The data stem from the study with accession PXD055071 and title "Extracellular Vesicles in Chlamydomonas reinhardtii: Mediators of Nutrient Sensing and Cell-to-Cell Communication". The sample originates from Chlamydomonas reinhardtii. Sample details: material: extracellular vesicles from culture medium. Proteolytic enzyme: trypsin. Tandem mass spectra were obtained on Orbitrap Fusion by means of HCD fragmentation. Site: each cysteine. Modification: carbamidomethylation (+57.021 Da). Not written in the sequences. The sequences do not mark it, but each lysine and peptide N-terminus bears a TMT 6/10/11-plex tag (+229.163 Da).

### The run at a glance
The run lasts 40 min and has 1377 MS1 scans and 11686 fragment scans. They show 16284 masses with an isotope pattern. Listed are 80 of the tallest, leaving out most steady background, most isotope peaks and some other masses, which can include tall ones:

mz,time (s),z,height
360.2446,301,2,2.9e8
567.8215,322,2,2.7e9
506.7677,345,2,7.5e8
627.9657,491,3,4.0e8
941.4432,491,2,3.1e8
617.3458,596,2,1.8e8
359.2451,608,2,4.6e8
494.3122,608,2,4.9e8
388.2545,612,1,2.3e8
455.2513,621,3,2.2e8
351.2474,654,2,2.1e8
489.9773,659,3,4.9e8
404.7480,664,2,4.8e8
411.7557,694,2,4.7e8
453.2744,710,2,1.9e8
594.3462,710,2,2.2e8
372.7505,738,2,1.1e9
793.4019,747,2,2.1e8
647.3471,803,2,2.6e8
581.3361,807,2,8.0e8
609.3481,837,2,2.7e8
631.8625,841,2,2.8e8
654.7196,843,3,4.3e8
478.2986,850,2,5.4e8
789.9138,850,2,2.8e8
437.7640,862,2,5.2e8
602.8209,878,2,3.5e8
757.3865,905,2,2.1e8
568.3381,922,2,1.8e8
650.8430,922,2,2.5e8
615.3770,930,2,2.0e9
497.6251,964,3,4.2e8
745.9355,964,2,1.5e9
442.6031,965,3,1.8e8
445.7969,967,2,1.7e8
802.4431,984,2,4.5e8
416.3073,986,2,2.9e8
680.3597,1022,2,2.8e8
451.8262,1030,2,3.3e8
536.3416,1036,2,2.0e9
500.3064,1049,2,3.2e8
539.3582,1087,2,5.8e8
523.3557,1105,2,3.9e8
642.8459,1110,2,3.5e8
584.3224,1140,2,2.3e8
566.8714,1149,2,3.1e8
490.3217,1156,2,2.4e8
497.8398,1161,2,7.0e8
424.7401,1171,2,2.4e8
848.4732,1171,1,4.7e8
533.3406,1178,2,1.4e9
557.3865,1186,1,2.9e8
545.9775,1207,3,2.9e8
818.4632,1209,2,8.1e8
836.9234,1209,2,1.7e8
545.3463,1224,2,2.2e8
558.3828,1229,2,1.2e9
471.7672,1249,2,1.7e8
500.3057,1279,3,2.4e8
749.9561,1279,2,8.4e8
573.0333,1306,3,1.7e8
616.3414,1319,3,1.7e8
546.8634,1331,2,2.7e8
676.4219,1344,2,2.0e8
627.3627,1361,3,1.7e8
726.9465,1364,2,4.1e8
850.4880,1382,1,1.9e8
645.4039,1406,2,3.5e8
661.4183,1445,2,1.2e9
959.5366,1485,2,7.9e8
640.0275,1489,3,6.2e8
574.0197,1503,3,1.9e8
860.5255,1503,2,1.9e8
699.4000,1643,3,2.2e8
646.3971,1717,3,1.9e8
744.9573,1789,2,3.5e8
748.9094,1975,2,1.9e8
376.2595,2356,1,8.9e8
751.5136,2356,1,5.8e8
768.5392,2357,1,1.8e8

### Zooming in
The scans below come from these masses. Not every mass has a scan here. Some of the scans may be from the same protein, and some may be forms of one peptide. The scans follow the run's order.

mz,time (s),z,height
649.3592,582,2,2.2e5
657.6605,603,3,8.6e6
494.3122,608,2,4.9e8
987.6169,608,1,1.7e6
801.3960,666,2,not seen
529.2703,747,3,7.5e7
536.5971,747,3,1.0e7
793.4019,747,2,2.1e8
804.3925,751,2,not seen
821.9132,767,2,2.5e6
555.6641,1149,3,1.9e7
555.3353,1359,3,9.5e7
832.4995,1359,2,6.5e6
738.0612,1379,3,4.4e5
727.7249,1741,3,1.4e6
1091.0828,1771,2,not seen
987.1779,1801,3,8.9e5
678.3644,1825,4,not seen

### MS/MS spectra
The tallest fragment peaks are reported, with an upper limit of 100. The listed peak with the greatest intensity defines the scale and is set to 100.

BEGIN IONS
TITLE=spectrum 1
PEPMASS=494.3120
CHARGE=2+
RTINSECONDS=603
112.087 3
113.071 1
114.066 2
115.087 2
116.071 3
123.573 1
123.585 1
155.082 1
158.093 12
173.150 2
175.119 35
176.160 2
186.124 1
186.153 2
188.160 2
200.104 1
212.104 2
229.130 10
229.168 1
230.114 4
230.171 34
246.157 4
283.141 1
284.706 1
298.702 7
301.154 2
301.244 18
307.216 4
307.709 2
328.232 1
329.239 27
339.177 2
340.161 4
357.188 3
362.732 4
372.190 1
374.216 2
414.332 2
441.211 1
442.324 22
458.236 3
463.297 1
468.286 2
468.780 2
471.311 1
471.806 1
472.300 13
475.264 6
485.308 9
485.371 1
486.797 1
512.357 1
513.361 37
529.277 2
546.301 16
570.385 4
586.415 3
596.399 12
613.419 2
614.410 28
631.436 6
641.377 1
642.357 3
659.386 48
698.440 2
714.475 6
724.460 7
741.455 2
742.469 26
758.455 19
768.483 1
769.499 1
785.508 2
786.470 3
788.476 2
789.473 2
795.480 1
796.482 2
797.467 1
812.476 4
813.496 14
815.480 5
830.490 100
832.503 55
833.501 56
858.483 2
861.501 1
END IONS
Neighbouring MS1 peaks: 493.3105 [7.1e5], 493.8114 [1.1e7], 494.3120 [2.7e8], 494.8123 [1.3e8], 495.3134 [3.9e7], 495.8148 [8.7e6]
Candidate: VLATQAR - 99%
From: Uncharacterized protein (CHLRE_07g321400v5, A0A2K3DJ22)
Ions assigned: 112.087 [immonium R-NH3] | 158.093 [y1-NH3+] | 175.119 [y1+] | 200.104 [internal-QA] | 212.104 [internal-TQ-H2O] | 229.130 [y2-NH3+] | 230.114 [internal-TQ] | 230.171 [tag ion] | 246.157 [y2+] | 283.141 [internal-ATQ-H2O] | 301.154 [internal-ATQ] | 301.244 [a1+] | 329.239 [b1+] | 357.188 [y3-NH3+] | 372.190 [internal-ATQA] | 374.216 [y3+] | 414.332 [a2+] | 442.324 [b2+] | 458.236 [y4-NH3+] | 475.264 [y4+] | 485.308 [precursor-H2O++] | 485.371 [a3+] | 513.361 [b3+] | 529.277 [y5-NH3+] | 546.301 [y5+] | 586.415 [a4+] | 596.399 [b4-H2O+] | 614.410 [b4+] | 641.377 [y6-H2O+] | 642.357 [y6-NH3+] | 659.386 [y6+] | 714.475 [a5+] | 724.460 [b5-H2O+] | 742.469 [b5+] | 796.482 [b6-NH3+]

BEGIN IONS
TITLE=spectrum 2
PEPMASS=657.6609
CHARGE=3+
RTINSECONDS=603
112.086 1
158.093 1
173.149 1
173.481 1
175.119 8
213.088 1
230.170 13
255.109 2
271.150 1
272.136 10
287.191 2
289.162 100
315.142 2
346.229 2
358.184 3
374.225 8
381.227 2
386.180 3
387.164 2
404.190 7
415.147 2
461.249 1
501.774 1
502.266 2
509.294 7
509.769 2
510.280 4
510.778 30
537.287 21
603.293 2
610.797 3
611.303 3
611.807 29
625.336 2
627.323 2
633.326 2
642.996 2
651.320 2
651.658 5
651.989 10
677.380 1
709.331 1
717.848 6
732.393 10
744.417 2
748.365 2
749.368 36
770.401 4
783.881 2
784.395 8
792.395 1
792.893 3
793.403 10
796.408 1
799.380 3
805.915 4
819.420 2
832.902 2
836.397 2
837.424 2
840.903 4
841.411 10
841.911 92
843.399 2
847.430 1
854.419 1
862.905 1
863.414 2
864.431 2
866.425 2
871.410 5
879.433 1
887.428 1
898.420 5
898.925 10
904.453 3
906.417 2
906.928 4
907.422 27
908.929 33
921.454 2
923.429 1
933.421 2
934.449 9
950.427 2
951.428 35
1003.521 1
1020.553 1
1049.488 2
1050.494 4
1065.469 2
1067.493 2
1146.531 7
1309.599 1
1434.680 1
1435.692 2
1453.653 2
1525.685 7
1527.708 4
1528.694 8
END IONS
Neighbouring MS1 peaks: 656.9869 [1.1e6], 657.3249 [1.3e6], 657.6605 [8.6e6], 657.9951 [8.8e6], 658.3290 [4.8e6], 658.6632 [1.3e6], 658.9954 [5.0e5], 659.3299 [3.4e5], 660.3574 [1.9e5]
Candidate: GSYPDSDVCKN[+0.9840]NR - 99%
From: Uncharacterized protein (CHLRE_07g321400v5, A0A2K3DJ22)
Ions assigned: 112.086 [immonium R-NH3] | 158.093 [y1-NH3+] | 175.119 [y1+] | 213.088 [internal-PD] | 230.170 [tag ion] | 271.150 [y2-H2O+] | 272.136 [y2-NH3+] | 287.191 [b1+] | 289.162 [y2+] | 346.229 [a2+] | 374.225 [b2+] | 381.227 [y4++] | 386.180 [y3-H2O+] | 387.164 [y3-NH3+] | 404.190 [y3+] | 415.147 [internal-PDSD] | 461.249 [y5++] | 502.266 [y6-NH3++] | 509.294 [a3+] | 510.778 [y6++] | 537.287 [b3+] | 603.293 [y8-NH3++] | 611.807 [y8++] | 633.326 [internal-CKN[+0.9840]] | 651.658 [precursor-H2O+++] | 651.989 [precursor-NH3+++] | 709.331 [y10-NH3++] | 717.848 [y10++] | 732.393 [internal-DVCK] | 744.417 [y4-NH3+] | 749.368 [b5+] | 784.395 [b10++] | 799.380 [y11++] | 832.902 [b11-H2O++] | 836.397 [b6+] | 841.911 [b11++] | 898.925 [b12++] | 904.453 [y5-NH3+] | 923.429 [a7+] | 933.421 [b7-H2O+] | 951.428 [b7+] | 1003.521 [y6-NH3+] | 1020.553 [y6+] | 1050.494 [b8+] | 1434.680 [y10+] | 1435.692 [y10+ isotope]

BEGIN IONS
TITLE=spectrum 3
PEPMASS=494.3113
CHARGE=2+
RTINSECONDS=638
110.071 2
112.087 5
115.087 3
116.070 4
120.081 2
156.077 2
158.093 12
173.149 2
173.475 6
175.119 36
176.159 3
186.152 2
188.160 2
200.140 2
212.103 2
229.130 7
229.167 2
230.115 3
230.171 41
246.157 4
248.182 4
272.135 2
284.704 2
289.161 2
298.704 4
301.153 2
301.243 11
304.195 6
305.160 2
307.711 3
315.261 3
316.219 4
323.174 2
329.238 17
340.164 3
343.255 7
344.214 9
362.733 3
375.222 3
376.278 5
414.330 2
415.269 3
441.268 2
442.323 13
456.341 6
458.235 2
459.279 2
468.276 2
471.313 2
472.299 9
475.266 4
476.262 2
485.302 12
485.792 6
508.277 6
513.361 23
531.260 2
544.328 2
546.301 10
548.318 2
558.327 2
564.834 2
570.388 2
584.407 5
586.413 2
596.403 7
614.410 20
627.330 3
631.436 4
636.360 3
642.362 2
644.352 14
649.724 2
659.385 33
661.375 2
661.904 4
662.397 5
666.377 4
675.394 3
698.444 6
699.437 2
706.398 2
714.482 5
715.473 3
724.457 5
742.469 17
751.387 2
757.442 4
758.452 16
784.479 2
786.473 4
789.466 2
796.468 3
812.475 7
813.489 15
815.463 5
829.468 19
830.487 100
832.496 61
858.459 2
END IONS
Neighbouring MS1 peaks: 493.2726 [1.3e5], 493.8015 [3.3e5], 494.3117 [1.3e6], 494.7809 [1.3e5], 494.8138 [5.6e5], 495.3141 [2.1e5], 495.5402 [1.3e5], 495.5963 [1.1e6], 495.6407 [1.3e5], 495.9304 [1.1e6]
Same precursor as scan 1. Shared peaks include scan 1's b3+, b4+, b5+, y1+, y2+, y4+, y5+ and y6+.
Candidate: VLATQAR - 99%
From: Uncharacterized protein (CHLRE_07g321400v5, A0A2K3DJ22)
Ions assigned: 112.087 [immonium R-NH3] | 158.093 [y1-NH3+] | 175.119 [y1+] | 229.130 [y2-NH3+] | 230.171 [tag ion] | 246.157 [y2+] | 301.153 [internal-ATQ] | 301.243 [a1+] | 329.238 [b1+] | 414.330 [a2+] | 442.323 [b2+] | 458.235 [y4-NH3+] | 475.266 [y4+] | 485.302 [precursor-H2O++] | 513.361 [b3+] | 546.301 [y5+] | 586.413 [a4+] | 596.403 [b4-H2O+] | 614.410 [b4+] | 642.362 [y6-NH3+] | 659.385 [y6+] | 724.457 [b5-H2O+] | 742.469 [b5+]

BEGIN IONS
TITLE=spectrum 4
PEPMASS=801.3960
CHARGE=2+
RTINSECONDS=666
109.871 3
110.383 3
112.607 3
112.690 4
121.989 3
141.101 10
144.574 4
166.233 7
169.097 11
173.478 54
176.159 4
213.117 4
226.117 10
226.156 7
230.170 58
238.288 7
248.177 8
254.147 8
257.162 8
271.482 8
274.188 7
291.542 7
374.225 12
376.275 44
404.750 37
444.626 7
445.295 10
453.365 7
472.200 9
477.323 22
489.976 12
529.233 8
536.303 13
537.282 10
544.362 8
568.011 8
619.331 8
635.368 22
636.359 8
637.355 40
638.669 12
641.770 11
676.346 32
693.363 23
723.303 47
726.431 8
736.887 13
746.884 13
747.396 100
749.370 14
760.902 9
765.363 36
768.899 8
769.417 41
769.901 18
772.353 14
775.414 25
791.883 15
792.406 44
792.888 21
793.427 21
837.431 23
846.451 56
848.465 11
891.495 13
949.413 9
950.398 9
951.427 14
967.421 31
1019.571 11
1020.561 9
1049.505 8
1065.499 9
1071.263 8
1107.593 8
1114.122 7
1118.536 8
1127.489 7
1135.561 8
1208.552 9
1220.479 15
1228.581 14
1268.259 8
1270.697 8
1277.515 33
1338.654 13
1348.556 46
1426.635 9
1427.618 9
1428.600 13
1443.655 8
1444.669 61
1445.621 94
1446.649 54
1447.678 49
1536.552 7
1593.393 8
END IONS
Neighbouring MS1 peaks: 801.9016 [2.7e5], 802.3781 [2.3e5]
Candidate: GSYP[+15.9949]DSDVCK - 45%
From: Uncharacterized protein (CHLRE_07g321400v5, A0A2K3DJ22), if the peptide is right
Ions assigned: 230.170 [tag ion] | 374.225 [b2+] | 376.275 [y1+] | 536.303 [y2+] | 537.282 [b3+] | 635.368 [y3+] | 765.363 [b5+] | 792.406 [precursor-H2O++] | 792.888 [precursor-NH3++] | 837.431 [y5+] | 949.413 [b7-H2O+] | 967.421 [b7+] | 1065.499 [y7+] | 1228.581 [y8+]

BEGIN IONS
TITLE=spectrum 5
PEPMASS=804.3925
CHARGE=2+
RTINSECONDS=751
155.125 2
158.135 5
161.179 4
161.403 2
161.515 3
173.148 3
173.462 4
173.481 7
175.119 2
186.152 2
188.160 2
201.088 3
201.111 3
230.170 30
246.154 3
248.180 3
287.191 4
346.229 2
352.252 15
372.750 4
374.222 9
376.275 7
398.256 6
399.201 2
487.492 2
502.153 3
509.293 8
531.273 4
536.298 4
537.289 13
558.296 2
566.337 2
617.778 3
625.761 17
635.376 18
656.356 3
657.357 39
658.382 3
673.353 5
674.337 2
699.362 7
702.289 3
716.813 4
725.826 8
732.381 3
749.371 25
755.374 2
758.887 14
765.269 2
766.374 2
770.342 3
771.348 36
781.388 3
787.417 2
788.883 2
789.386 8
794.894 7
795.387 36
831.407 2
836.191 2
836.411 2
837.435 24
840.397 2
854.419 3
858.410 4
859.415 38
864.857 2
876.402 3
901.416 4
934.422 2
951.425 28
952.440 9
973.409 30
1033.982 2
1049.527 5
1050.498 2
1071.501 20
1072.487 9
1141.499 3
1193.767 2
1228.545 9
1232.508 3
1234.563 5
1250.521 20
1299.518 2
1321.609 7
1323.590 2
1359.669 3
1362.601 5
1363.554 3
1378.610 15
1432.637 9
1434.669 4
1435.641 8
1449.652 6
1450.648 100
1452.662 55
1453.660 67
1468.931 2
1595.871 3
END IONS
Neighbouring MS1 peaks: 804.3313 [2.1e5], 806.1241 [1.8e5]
Against scan 2, this peptide measures about 363.19 Da lighter. Shared peaks include that scan's b1+, b2+, b3+, b5+ and b6+. Moved by the same mass, divided by the ion's charge: that scan's y10+ to 1071.501 (y7+ here), y11++ to 617.778 (y8++ here).
Candidate: GSYPDSDVCK plus a sodium ion in place of a proton (+21.982 Da), site not determined - 90%
From: Uncharacterized protein (CHLRE_07g321400v5, A0A2K3DJ22)
Ions assigned: 230.170 [tag ion] | 287.191 [b1+] | 346.229 [a2+] | 374.222 [b2+] | 376.275 [y1+] | 509.293 [a3+] | 536.298 [y2+] | 537.289 [b3+] | 617.778 [y8++] | 635.376 [y3+] | 749.371 [b5+] | 795.387 [precursor-H2O++] | 836.411 [b6+] | 859.415 [y5+] | 973.409 [b7+] | 1071.501 [y7+] | 1072.487 [b8+] | 1232.508 [b9+] | 1234.563 [y8+] | 1321.609 [y9+]

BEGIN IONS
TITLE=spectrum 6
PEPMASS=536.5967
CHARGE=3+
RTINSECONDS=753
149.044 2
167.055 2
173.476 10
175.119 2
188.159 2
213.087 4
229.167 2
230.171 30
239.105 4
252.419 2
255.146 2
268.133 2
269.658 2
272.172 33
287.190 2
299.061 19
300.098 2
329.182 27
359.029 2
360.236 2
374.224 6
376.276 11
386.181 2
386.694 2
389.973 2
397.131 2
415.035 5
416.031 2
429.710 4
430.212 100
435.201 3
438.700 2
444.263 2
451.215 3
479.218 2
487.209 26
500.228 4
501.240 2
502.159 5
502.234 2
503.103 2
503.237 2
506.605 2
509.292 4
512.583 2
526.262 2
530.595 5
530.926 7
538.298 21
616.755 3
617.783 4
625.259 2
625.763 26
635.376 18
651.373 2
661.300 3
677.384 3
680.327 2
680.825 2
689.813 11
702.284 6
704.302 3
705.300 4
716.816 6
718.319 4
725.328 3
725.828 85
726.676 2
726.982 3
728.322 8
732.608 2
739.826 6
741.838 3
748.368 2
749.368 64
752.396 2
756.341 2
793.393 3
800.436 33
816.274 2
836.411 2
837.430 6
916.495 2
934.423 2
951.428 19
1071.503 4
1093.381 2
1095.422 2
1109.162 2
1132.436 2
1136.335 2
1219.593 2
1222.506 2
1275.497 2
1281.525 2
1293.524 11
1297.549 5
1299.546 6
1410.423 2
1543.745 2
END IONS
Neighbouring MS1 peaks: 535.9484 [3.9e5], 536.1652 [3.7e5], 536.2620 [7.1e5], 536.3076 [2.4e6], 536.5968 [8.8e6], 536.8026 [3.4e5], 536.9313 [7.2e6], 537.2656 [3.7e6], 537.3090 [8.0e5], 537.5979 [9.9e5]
Same neutral mass as scan 5, at another charge and at about the same time. The peaks in common include that scan's b1+, b2+, b5+, y1+, y3+, y7+ and y8++.
Candidate: GSYPDSDVCK + a sodium ion in place of a proton (+21.982 Da) (site open) - 90%
From: Uncharacterized protein (CHLRE_07g321400v5, A0A2K3DJ22)
Ions assigned: 230.171 [tag ion] | 287.190 [b1+] | 374.224 [b2+] | 376.276 [y1+] | 386.694 [y4++] | 430.212 [y5++] | 509.292 [a3+] | 530.595 [precursor-H2O+++] | 530.926 [precursor-NH3+++] | 617.783 [y8++] | 635.376 [y3+] | 661.300 [y9++] | 749.368 [b5+] | 1071.503 [y7+]

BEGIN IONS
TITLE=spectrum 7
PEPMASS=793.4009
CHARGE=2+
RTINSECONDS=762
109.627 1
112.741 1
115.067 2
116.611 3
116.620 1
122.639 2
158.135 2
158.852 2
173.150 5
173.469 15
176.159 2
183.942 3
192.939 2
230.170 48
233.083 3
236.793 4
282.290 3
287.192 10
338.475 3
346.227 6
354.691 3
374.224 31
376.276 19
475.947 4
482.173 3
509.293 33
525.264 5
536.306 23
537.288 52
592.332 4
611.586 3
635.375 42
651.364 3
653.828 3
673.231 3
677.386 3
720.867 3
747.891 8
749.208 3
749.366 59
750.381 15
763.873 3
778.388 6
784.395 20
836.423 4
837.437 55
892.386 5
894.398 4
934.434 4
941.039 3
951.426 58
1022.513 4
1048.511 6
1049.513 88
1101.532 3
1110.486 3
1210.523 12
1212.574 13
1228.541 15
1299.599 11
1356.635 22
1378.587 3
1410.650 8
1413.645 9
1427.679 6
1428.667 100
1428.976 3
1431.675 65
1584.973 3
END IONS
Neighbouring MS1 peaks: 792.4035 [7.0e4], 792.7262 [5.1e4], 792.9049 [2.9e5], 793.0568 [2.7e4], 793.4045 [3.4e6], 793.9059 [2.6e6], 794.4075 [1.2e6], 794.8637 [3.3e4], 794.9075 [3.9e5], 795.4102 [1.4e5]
Relative to scan 6, the neutral mass is about 21.98 Da lighter. Recurring here: scan 6's b1+, b2+, b5+, y1+ and y3+. Moved by the same mass: that scan's y7+ to 1049.513.
Candidate: GSYPDSDVCK - 99%
From: Uncharacterized protein (CHLRE_07g321400v5, A0A2K3DJ22)
Ions assigned: 230.170 [tag ion] | 287.192 [b1+] | 346.227 [a2+] | 374.224 [b2+] | 376.276 [y1+] | 509.293 [a3+] | 525.264 [y7++] | 536.306 [y2+] | 537.288 [b3+] | 635.375 [y3+] | 749.366 [b5+] | 784.395 [precursor-H2O++] | 837.437 [y5+] | 951.426 [b7+] | 1049.513 [y7+] | 1210.523 [b9+] | 1212.574 [y8+] | 1299.599 [y9+]

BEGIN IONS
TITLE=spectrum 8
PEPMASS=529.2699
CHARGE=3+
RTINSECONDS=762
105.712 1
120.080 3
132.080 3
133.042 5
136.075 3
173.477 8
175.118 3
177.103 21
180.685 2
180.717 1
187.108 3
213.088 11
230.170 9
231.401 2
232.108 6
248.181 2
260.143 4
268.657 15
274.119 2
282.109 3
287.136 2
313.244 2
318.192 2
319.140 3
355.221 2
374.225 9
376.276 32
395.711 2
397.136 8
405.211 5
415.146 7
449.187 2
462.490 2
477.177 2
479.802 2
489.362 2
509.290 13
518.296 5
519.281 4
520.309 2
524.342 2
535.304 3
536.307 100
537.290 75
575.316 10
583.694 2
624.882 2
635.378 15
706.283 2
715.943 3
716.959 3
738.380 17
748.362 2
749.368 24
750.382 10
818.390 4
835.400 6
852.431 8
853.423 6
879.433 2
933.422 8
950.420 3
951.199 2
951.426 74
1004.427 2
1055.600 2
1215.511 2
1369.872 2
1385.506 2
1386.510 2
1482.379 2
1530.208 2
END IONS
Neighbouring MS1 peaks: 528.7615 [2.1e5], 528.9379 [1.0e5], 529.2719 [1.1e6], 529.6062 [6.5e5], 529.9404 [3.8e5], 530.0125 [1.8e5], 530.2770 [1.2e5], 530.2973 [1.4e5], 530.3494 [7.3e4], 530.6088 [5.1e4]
The same neutral mass as scan 7, in a different charge state and at about the same time. Recurring here: scan 7's b2+, b3+, b5+, b7+, y1+, y2+ and y3+.
Candidate: GSYPDSDVCK - 99%
From: Uncharacterized protein (CHLRE_07g321400v5, A0A2K3DJ22)
Ions assigned: 133.042 [immonium C(cam)] | 136.075 [immonium Y] | 213.088 [internal-PD] | 230.170 [tag ion] | 260.143 [y2-NH3++] | 268.657 [y2++] | 318.192 [y3++] | 374.225 [b2+] | 376.276 [y1+] | 415.146 [internal-PDSD] | 509.290 [a3+] | 518.296 [y2-H2O+] | 519.281 [b3-H2O+] | 536.307 [y2+] | 537.290 [b3+] | 635.378 [y3+] | 749.368 [b5+] | 818.390 [b6-H2O+] | 933.422 [b7-H2O+] | 951.426 [b7+]

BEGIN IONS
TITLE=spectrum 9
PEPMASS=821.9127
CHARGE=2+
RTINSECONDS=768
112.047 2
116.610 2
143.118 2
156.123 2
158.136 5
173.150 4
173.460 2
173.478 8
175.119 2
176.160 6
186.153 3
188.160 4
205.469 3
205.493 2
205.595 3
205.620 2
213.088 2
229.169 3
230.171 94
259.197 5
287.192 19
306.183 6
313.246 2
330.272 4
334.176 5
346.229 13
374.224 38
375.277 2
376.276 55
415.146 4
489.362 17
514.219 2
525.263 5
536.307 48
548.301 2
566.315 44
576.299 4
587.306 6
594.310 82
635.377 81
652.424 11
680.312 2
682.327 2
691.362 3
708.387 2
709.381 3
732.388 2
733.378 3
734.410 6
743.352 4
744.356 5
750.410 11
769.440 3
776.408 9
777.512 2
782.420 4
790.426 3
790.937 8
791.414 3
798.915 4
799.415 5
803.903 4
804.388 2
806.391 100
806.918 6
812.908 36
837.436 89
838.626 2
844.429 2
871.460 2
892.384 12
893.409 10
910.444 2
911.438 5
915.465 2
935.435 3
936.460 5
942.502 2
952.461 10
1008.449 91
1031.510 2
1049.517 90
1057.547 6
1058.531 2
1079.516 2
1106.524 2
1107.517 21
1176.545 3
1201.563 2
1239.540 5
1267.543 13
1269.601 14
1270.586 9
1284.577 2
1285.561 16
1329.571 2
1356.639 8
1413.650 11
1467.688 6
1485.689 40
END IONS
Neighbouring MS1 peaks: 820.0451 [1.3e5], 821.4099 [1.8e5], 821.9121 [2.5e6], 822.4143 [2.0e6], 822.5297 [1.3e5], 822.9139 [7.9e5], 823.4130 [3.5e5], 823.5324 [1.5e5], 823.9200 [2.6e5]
Candidate: unidentified

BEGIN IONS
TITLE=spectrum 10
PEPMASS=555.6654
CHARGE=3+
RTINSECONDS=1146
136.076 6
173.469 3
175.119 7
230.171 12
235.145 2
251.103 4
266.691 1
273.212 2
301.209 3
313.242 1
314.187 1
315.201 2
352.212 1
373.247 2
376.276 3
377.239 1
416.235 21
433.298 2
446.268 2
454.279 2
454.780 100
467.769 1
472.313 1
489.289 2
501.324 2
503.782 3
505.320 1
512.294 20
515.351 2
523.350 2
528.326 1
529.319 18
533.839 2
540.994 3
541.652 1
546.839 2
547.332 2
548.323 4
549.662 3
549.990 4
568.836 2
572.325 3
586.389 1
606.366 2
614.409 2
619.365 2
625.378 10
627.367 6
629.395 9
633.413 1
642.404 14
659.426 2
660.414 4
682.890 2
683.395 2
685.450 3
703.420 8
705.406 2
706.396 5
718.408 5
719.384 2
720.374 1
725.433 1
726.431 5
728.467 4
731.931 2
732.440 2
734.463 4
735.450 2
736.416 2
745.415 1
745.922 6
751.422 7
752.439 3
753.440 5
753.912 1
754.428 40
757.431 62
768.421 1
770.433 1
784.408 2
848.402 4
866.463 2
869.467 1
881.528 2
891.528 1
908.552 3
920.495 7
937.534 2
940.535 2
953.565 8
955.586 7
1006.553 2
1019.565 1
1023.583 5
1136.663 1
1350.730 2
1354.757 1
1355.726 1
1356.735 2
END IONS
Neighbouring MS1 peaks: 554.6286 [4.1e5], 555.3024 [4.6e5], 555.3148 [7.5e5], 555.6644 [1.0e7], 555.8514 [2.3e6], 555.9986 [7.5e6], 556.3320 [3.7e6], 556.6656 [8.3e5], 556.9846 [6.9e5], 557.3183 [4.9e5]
Candidate: ADIIN[+0.9840]YVNKR - 99%
From: Uncharacterized protein (CHLRE_07g321400v5, A0A2K3DJ22)
Ions assigned: 136.076 [immonium Y] | 175.119 [y1+] | 230.171 [tag ion] | 266.691 [y2++] | 273.212 [a1+] | 301.209 [b1+] | 315.201 [y3-NH3++] | 373.247 [y4++] | 416.235 [b2+] | 446.268 [y5-NH3++] | 454.780 [y5++] | 501.324 [a3+] | 503.782 [y6-NH3++] | 512.294 [y6++] | 515.351 [y2-NH3+] | 529.319 [b3+] | 549.662 [precursor-H2O+++] | 549.990 [precursor-NH3+++] | 568.836 [y7++] | 614.409 [a4+] | 625.378 [y8++] | 629.395 [y3-NH3+] | 642.404 [b4+] | 682.890 [y9++] | 683.395 [y9++ isotope] | 728.467 [y4-NH3+] | 757.431 [b5+] | 891.528 [y5-NH3+] | 908.552 [y5+] | 920.495 [b6+] | 1006.553 [y6-NH3+] | 1019.565 [b7+] | 1023.583 [y6+] | 1136.663 [y7+]

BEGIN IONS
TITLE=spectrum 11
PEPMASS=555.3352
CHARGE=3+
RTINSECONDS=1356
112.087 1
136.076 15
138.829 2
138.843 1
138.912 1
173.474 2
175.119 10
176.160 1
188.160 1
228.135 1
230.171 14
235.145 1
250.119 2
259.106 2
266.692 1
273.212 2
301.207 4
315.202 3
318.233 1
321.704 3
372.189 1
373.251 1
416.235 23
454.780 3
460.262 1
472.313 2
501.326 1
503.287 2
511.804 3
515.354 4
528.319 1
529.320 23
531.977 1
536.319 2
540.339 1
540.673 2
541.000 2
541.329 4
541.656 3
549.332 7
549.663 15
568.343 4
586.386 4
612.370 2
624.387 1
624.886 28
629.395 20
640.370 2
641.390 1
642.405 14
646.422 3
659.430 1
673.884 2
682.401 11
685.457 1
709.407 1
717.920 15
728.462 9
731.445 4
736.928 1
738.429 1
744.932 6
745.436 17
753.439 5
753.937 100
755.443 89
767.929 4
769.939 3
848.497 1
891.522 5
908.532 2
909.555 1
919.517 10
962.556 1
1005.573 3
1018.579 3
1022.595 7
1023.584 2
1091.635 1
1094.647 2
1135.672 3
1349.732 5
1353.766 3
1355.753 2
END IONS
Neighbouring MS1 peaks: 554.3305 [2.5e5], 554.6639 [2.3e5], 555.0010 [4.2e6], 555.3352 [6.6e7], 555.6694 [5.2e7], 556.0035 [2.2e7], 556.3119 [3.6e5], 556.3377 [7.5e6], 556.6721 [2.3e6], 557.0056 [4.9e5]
Against scan 10, this peptide measures about 0.99 Da lighter. Shared peaks include scan 10's b1+, b2+, b3+, b4+, y1+, y2++, y4++ and y5++. Shifted by that mass, divided by the ion's charge: that scan's b6+ to 919.517, b7+ to 1018.579, y6+ to 1022.595, y6++ to 511.804, y7+ to 1135.672.
Candidate: ADIINYVNKR - 99%
From: Uncharacterized protein (CHLRE_07g321400v5, A0A2K3DJ22)
Ions assigned: 112.087 [immonium R-NH3] | 136.076 [immonium Y] | 175.119 [y1+] | 228.135 [internal-IN] | 230.171 [tag ion] | 266.692 [y2++] | 273.212 [a1+] | 301.207 [b1+] | 315.202 [y3-NH3++] | 373.251 [y4++] | 416.235 [b2+] | 454.780 [y5++] | 501.326 [a3+] | 503.287 [y6-NH3++] | 511.804 [y6++] | 515.354 [y2-NH3+] | 529.320 [b3+] | 549.332 [precursor-H2O+++] | 549.663 [precursor-NH3+++] | 568.343 [y7++] | 624.387 [b4-H2O+] | 624.886 [y8++] | 629.395 [y3-NH3+] | 642.405 [b4+] | 646.422 [y3+] | 673.884 [y9-NH3++] | 682.401 [y9++] | 728.462 [y4-NH3+] | 736.928 [b9-NH3++] | 738.429 [b5-H2O+] | 745.436 [b9++] | 891.522 [y5-NH3+] | 919.517 [b6+] | 1005.573 [y6-NH3+] | 1018.579 [b7+] | 1022.595 [y6+] | 1135.672 [y7+]

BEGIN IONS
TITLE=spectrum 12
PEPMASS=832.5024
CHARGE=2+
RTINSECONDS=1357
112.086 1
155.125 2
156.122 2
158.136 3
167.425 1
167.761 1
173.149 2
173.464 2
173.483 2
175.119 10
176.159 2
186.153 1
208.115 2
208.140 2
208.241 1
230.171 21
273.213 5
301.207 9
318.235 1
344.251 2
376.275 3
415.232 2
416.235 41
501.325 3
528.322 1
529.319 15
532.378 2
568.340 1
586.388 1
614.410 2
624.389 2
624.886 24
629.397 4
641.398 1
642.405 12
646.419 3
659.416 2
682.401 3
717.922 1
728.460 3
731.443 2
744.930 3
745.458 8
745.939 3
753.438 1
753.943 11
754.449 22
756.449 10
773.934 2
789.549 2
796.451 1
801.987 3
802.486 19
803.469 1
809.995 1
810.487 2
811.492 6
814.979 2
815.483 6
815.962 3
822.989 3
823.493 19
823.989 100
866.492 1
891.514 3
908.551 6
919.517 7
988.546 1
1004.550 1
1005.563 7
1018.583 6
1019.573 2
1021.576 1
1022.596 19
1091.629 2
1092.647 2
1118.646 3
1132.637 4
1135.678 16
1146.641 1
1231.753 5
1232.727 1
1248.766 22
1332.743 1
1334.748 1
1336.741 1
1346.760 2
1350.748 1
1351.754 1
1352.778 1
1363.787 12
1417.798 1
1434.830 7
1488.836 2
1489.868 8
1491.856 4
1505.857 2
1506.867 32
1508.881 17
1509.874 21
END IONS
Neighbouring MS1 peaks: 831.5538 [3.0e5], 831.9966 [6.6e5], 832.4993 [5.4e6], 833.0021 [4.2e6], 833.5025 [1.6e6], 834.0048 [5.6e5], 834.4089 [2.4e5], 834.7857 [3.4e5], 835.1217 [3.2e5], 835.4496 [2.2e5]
Same neutral mass as scan 11, at another charge and at about the same time. The peaks in common include scan 11's b7+, y1+, y3+, y6+, y7+, y7++, y8++ and y9++.
Candidate: ADIINYVNKR - 99%
From: Uncharacterized protein (CHLRE_07g321400v5, A0A2K3DJ22)
Ions assigned: 112.086 [immonium R-NH3] | 175.119 [y1+] | 230.171 [tag ion] | 273.213 [a1+] | 301.207 [b1+] | 416.235 [b2+] | 501.325 [a3+] | 529.319 [b3+] | 532.378 [y2+] | 568.340 [y7++] | 614.410 [a4+] | 624.389 [b4-H2O+] | 624.886 [y8++] | 629.397 [y3-NH3+] | 642.405 [b4+] | 646.419 [y3+] | 682.401 [y9++] | 728.460 [y4-NH3+] | 756.449 [b5+] | 823.493 [precursor-H2O++] | 823.989 [precursor-NH3++] | 891.514 [y5-NH3+] | 908.551 [y5+] | 919.517 [b6+] | 1005.563 [y6-NH3+] | 1018.583 [b7+] | 1022.596 [y6+] | 1118.646 [y7-NH3+] | 1135.678 [y7+] | 1231.753 [y8-NH3+] | 1248.766 [y8+] | 1346.760 [y9-NH3+] | 1363.787 [y9+] | 1489.868 [b9+]

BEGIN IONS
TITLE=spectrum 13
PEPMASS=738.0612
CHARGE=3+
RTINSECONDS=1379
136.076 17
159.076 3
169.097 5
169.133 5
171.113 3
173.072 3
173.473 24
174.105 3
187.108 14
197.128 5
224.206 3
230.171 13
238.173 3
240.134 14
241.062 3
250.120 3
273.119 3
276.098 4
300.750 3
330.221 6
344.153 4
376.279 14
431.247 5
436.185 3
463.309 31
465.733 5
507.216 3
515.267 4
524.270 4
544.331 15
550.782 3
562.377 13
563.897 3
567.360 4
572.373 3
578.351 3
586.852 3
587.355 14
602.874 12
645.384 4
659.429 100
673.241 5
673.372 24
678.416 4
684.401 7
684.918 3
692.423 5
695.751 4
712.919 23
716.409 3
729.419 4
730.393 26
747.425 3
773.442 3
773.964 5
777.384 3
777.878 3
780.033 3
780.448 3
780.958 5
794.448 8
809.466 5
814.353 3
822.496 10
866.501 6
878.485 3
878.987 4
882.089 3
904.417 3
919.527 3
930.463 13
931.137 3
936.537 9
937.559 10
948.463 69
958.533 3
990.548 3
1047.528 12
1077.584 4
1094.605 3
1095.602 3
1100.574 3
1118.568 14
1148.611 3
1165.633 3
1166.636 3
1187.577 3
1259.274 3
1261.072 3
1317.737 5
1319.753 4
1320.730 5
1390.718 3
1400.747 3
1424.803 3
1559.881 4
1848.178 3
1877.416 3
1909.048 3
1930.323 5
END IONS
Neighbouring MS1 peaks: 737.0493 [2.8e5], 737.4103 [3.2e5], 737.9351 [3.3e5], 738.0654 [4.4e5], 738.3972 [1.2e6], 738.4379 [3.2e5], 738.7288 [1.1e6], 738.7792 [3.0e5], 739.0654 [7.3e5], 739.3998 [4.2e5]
Candidate: NSIEGW[+31.9898]VASANYPVSK - 90%
From: Uncharacterized protein (CHLRE_07g321400v5, A0A2K3DJ22)
Ions assigned: 136.076 [immonium Y] | 159.076 [internal-AS] | 169.097 [internal-VS-H2O] | 169.133 [internal-PV-CO] | 171.113 [internal-VA] | 187.108 [internal-VS] | 197.128 [internal-PV] | 230.171 [tag ion] | 273.119 [internal-SAN] | 276.098 [internal-GW[+31.9898]] | 330.221 [y4++] | 376.279 [y1+] | 431.247 [b2+] | 436.185 [internal-SANY] | 463.309 [y2+] | 544.331 [b3+] | 562.377 [y3+] | 659.429 [y4+] | 673.372 [b4+] | 730.393 [b5+] | 822.496 [y5+] | 936.537 [y6+] | 948.463 [b6+] | 990.548 [y7-NH3+] | 1047.528 [b7+] | 1077.584 [y8-NH3+] | 1094.605 [y8+] | 1095.602 [y8+ isotope] | 1118.568 [b8+] | 1148.611 [y9-NH3+] | 1165.633 [y9+] | 1166.636 [y9+ isotope]

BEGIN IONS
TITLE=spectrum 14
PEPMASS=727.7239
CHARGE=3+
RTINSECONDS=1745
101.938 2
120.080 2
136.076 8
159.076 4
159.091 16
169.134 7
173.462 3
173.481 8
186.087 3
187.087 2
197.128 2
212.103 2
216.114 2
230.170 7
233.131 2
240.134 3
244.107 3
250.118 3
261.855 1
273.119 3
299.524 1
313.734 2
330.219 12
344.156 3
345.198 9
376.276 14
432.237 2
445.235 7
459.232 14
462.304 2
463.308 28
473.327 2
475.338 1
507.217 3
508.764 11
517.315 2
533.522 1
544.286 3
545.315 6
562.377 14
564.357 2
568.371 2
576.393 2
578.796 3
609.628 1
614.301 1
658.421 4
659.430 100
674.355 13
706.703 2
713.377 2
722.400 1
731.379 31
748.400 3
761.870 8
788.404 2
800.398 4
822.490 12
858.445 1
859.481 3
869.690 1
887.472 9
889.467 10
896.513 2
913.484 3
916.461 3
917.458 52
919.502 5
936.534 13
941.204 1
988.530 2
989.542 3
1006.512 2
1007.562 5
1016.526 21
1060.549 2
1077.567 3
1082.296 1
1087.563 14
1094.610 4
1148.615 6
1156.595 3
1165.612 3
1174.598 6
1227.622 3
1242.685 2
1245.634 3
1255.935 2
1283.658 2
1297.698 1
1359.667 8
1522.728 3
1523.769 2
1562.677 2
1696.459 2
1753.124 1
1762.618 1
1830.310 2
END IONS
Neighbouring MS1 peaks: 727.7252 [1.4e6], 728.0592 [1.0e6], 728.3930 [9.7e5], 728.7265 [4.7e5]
Against scan 13, the neutral mass is about 31.01 Da lighter. Shared peaks include scan 13's y1+, y2+, y3+, y4+, y4++, y5+, y6+ and y8+. Moved by the same mass: scan 13's b6+ to 917.458, b7+ to 1016.526, b8+ to 1087.563.
Candidate: N[+0.9840]SIEGWVASANYPVSK - 99%
From: Uncharacterized protein (CHLRE_07g321400v5, A0A2K3DJ22)
Ions assigned: 136.076 [immonium Y] | 159.076 [internal-AS] | 159.091 [immonium W] | 169.134 [internal-PV-CO] | 186.087 [internal-AN] | 197.128 [internal-PV] | 216.114 [internal-GW-CO] | 230.170 [tag ion] | 244.107 [internal-GW] | 273.119 [internal-SAN] | 330.219 [y4++] | 344.156 [internal-ASAN] | 345.198 [b1+] | 376.276 [y1+] | 463.308 [y2+] | 517.315 [a3+] | 545.315 [b3+] | 562.377 [y3+] | 659.430 [y4+] | 674.355 [b4+] | 731.379 [b5+] | 822.490 [y5+] | 889.467 [a6+] | 917.458 [b6+] | 919.502 [y6-NH3+] | 936.534 [y6+] | 988.530 [a7+] | 1007.562 [y7+] | 1016.526 [b7+] | 1077.567 [y8-NH3+] | 1087.563 [b8+] | 1094.610 [y8+] | 1148.615 [y9-NH3+] | 1156.595 [b9-H2O+] | 1174.598 [b9+] | 1227.622 [b10-H2O+] | 1245.634 [b10+] | 1359.667 [b11+] | 1522.728 [b12+]

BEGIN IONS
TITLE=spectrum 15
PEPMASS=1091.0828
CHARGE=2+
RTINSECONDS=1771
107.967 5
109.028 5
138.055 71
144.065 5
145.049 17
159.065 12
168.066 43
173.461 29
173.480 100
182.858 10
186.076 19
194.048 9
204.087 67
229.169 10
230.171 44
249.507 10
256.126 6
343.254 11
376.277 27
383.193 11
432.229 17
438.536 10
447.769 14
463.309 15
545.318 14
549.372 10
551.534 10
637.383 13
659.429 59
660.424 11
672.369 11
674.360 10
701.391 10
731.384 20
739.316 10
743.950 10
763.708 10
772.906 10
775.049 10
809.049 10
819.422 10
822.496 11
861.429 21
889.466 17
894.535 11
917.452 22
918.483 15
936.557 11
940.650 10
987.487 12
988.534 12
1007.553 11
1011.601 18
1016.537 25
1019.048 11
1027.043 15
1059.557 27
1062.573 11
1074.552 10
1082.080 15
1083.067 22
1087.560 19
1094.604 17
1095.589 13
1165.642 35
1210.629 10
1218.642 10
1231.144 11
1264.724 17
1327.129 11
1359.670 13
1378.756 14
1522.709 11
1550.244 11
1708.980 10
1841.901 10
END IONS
Same neutral mass as scan 14, at another charge and at about the same time. Recurring here: scan 14's b11+, b12+, y1+, y2+, y4+, y5+, y7+ and y8+.
Candidate: N[+0.9840]SIEGWVASANYPVSK - 98%
From: Uncharacterized protein (CHLRE_07g321400v5, A0A2K3DJ22)
Ions assigned: 230.171 [tag ion] | 376.277 [y1+] | 432.229 [b2+] | 463.309 [y2+] | 545.318 [b3+] | 659.429 [y4+] | 674.360 [b4+] | 731.384 [b5+] | 822.496 [y5+] | 889.466 [a6+] | 917.452 [b6+] | 988.534 [a7+] | 1007.553 [y7+] | 1016.537 [b7+] | 1082.080 [precursor-H2O++] | 1087.560 [b8+] | 1094.604 [y8+] | 1165.642 [y9+] | 1264.724 [y10+] | 1359.670 [b11+] | 1522.709 [b12+]

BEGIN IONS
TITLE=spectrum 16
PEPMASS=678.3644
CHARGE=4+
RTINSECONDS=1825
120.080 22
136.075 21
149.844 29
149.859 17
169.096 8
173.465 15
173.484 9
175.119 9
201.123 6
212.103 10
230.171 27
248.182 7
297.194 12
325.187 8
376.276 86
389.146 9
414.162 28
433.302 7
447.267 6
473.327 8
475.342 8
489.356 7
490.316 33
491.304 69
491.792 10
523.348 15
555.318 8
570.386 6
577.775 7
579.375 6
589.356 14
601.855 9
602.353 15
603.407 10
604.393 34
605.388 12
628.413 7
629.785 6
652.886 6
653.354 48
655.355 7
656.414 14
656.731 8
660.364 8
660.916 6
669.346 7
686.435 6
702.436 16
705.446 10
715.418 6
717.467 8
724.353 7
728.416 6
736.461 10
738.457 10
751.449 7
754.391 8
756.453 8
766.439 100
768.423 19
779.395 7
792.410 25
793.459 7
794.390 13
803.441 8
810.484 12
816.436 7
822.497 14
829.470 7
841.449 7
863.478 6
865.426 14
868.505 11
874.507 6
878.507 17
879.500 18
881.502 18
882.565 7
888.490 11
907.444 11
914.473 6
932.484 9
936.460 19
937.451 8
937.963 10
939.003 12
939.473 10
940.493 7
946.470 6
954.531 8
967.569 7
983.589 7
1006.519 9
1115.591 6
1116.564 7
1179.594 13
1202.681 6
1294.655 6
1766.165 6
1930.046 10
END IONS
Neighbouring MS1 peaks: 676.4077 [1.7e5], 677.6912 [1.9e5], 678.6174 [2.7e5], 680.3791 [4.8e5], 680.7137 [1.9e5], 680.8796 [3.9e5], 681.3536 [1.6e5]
Candidate: M[+15.9949]LYIPSNDLNTPGGISSTLN[+0.9840]K - 98%
From: Uncharacterized protein (CHLRE_07g321400v5, A0A2K3DJ22)
Ions assigned: 136.075 [immonium Y] | 212.103 [internal-PGG] | 230.171 [tag ion] | 325.187 [internal-PGGI] | 376.276 [y1+] | 414.162 [internal-PSND] | 491.304 [y2+] | 589.356 [b3-CH4SO+] | 604.393 [y3+] | 653.354 [b3+] | 702.436 [b4-CH4SO+] | 766.439 [b4+] | 879.500 [y6+] | 1115.591 [b8-CH4SO+] | 1179.594 [b8+]

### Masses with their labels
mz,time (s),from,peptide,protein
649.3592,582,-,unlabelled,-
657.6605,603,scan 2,GSYPDSDVCKN[+0.9840]NR,Uncharacterized protein (A0A2K3DJ22)
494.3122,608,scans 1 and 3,VLATQAR,Uncharacterized protein (A0A2K3DJ22)
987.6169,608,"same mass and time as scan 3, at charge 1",VLATQAR,Uncharacterized protein (A0A2K3DJ22)
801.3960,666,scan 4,GSYP[+15.9949]DSDVCK (only a guess),"Uncharacterized protein (A0A2K3DJ22), if the peptide is right"
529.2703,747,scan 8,GSYPDSDVCK,Uncharacterized protein (A0A2K3DJ22)
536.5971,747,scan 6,"GSYPDSDVCK and a sodium ion in place of a proton (+21.982 Da), position not fixed by the fragments",Uncharacterized protein (A0A2K3DJ22)
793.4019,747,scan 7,GSYPDSDVCK,Uncharacterized protein (A0A2K3DJ22)
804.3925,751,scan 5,GSYPDSDVCK + a sodium ion in place of a proton (+21.982 Da) (site open),Uncharacterized protein (A0A2K3DJ22)
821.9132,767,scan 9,unlabelled,-
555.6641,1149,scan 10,ADIIN[+0.9840]YVNKR,Uncharacterized protein (A0A2K3DJ22)
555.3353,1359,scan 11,ADIINYVNKR,Uncharacterized protein (A0A2K3DJ22)
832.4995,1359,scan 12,ADIINYVNKR,Uncharacterized protein (A0A2K3DJ22)
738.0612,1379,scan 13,NSIEGW[+31.9898]VASANYPVSK,Uncharacterized protein (A0A2K3DJ22)
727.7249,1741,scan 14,N[+0.9840]SIEGWVASANYPVSK,Uncharacterized protein (A0A2K3DJ22)
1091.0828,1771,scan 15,N[+0.9840]SIEGWVASANYPVSK,Uncharacterized protein (A0A2K3DJ22)
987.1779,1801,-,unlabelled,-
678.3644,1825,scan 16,M[+15.9949]LYIPSNDLNTPGGISSTLN[+0.9840]K,Uncharacterized protein (A0A2K3DJ22)

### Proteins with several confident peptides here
- Scans 1, 2, 3, 5, 6, 7, 8, 10, 11, 12, 13, 14, 15 and 16: 6 peptides of Uncharacterized protein (CHLRE_07g321400v5, A0A2K3DJ22). These scans cover residues 174-189, 209-229, 236-245, 317-323 and 464-476 of its 1914 residues. Scan 4 may belong here too.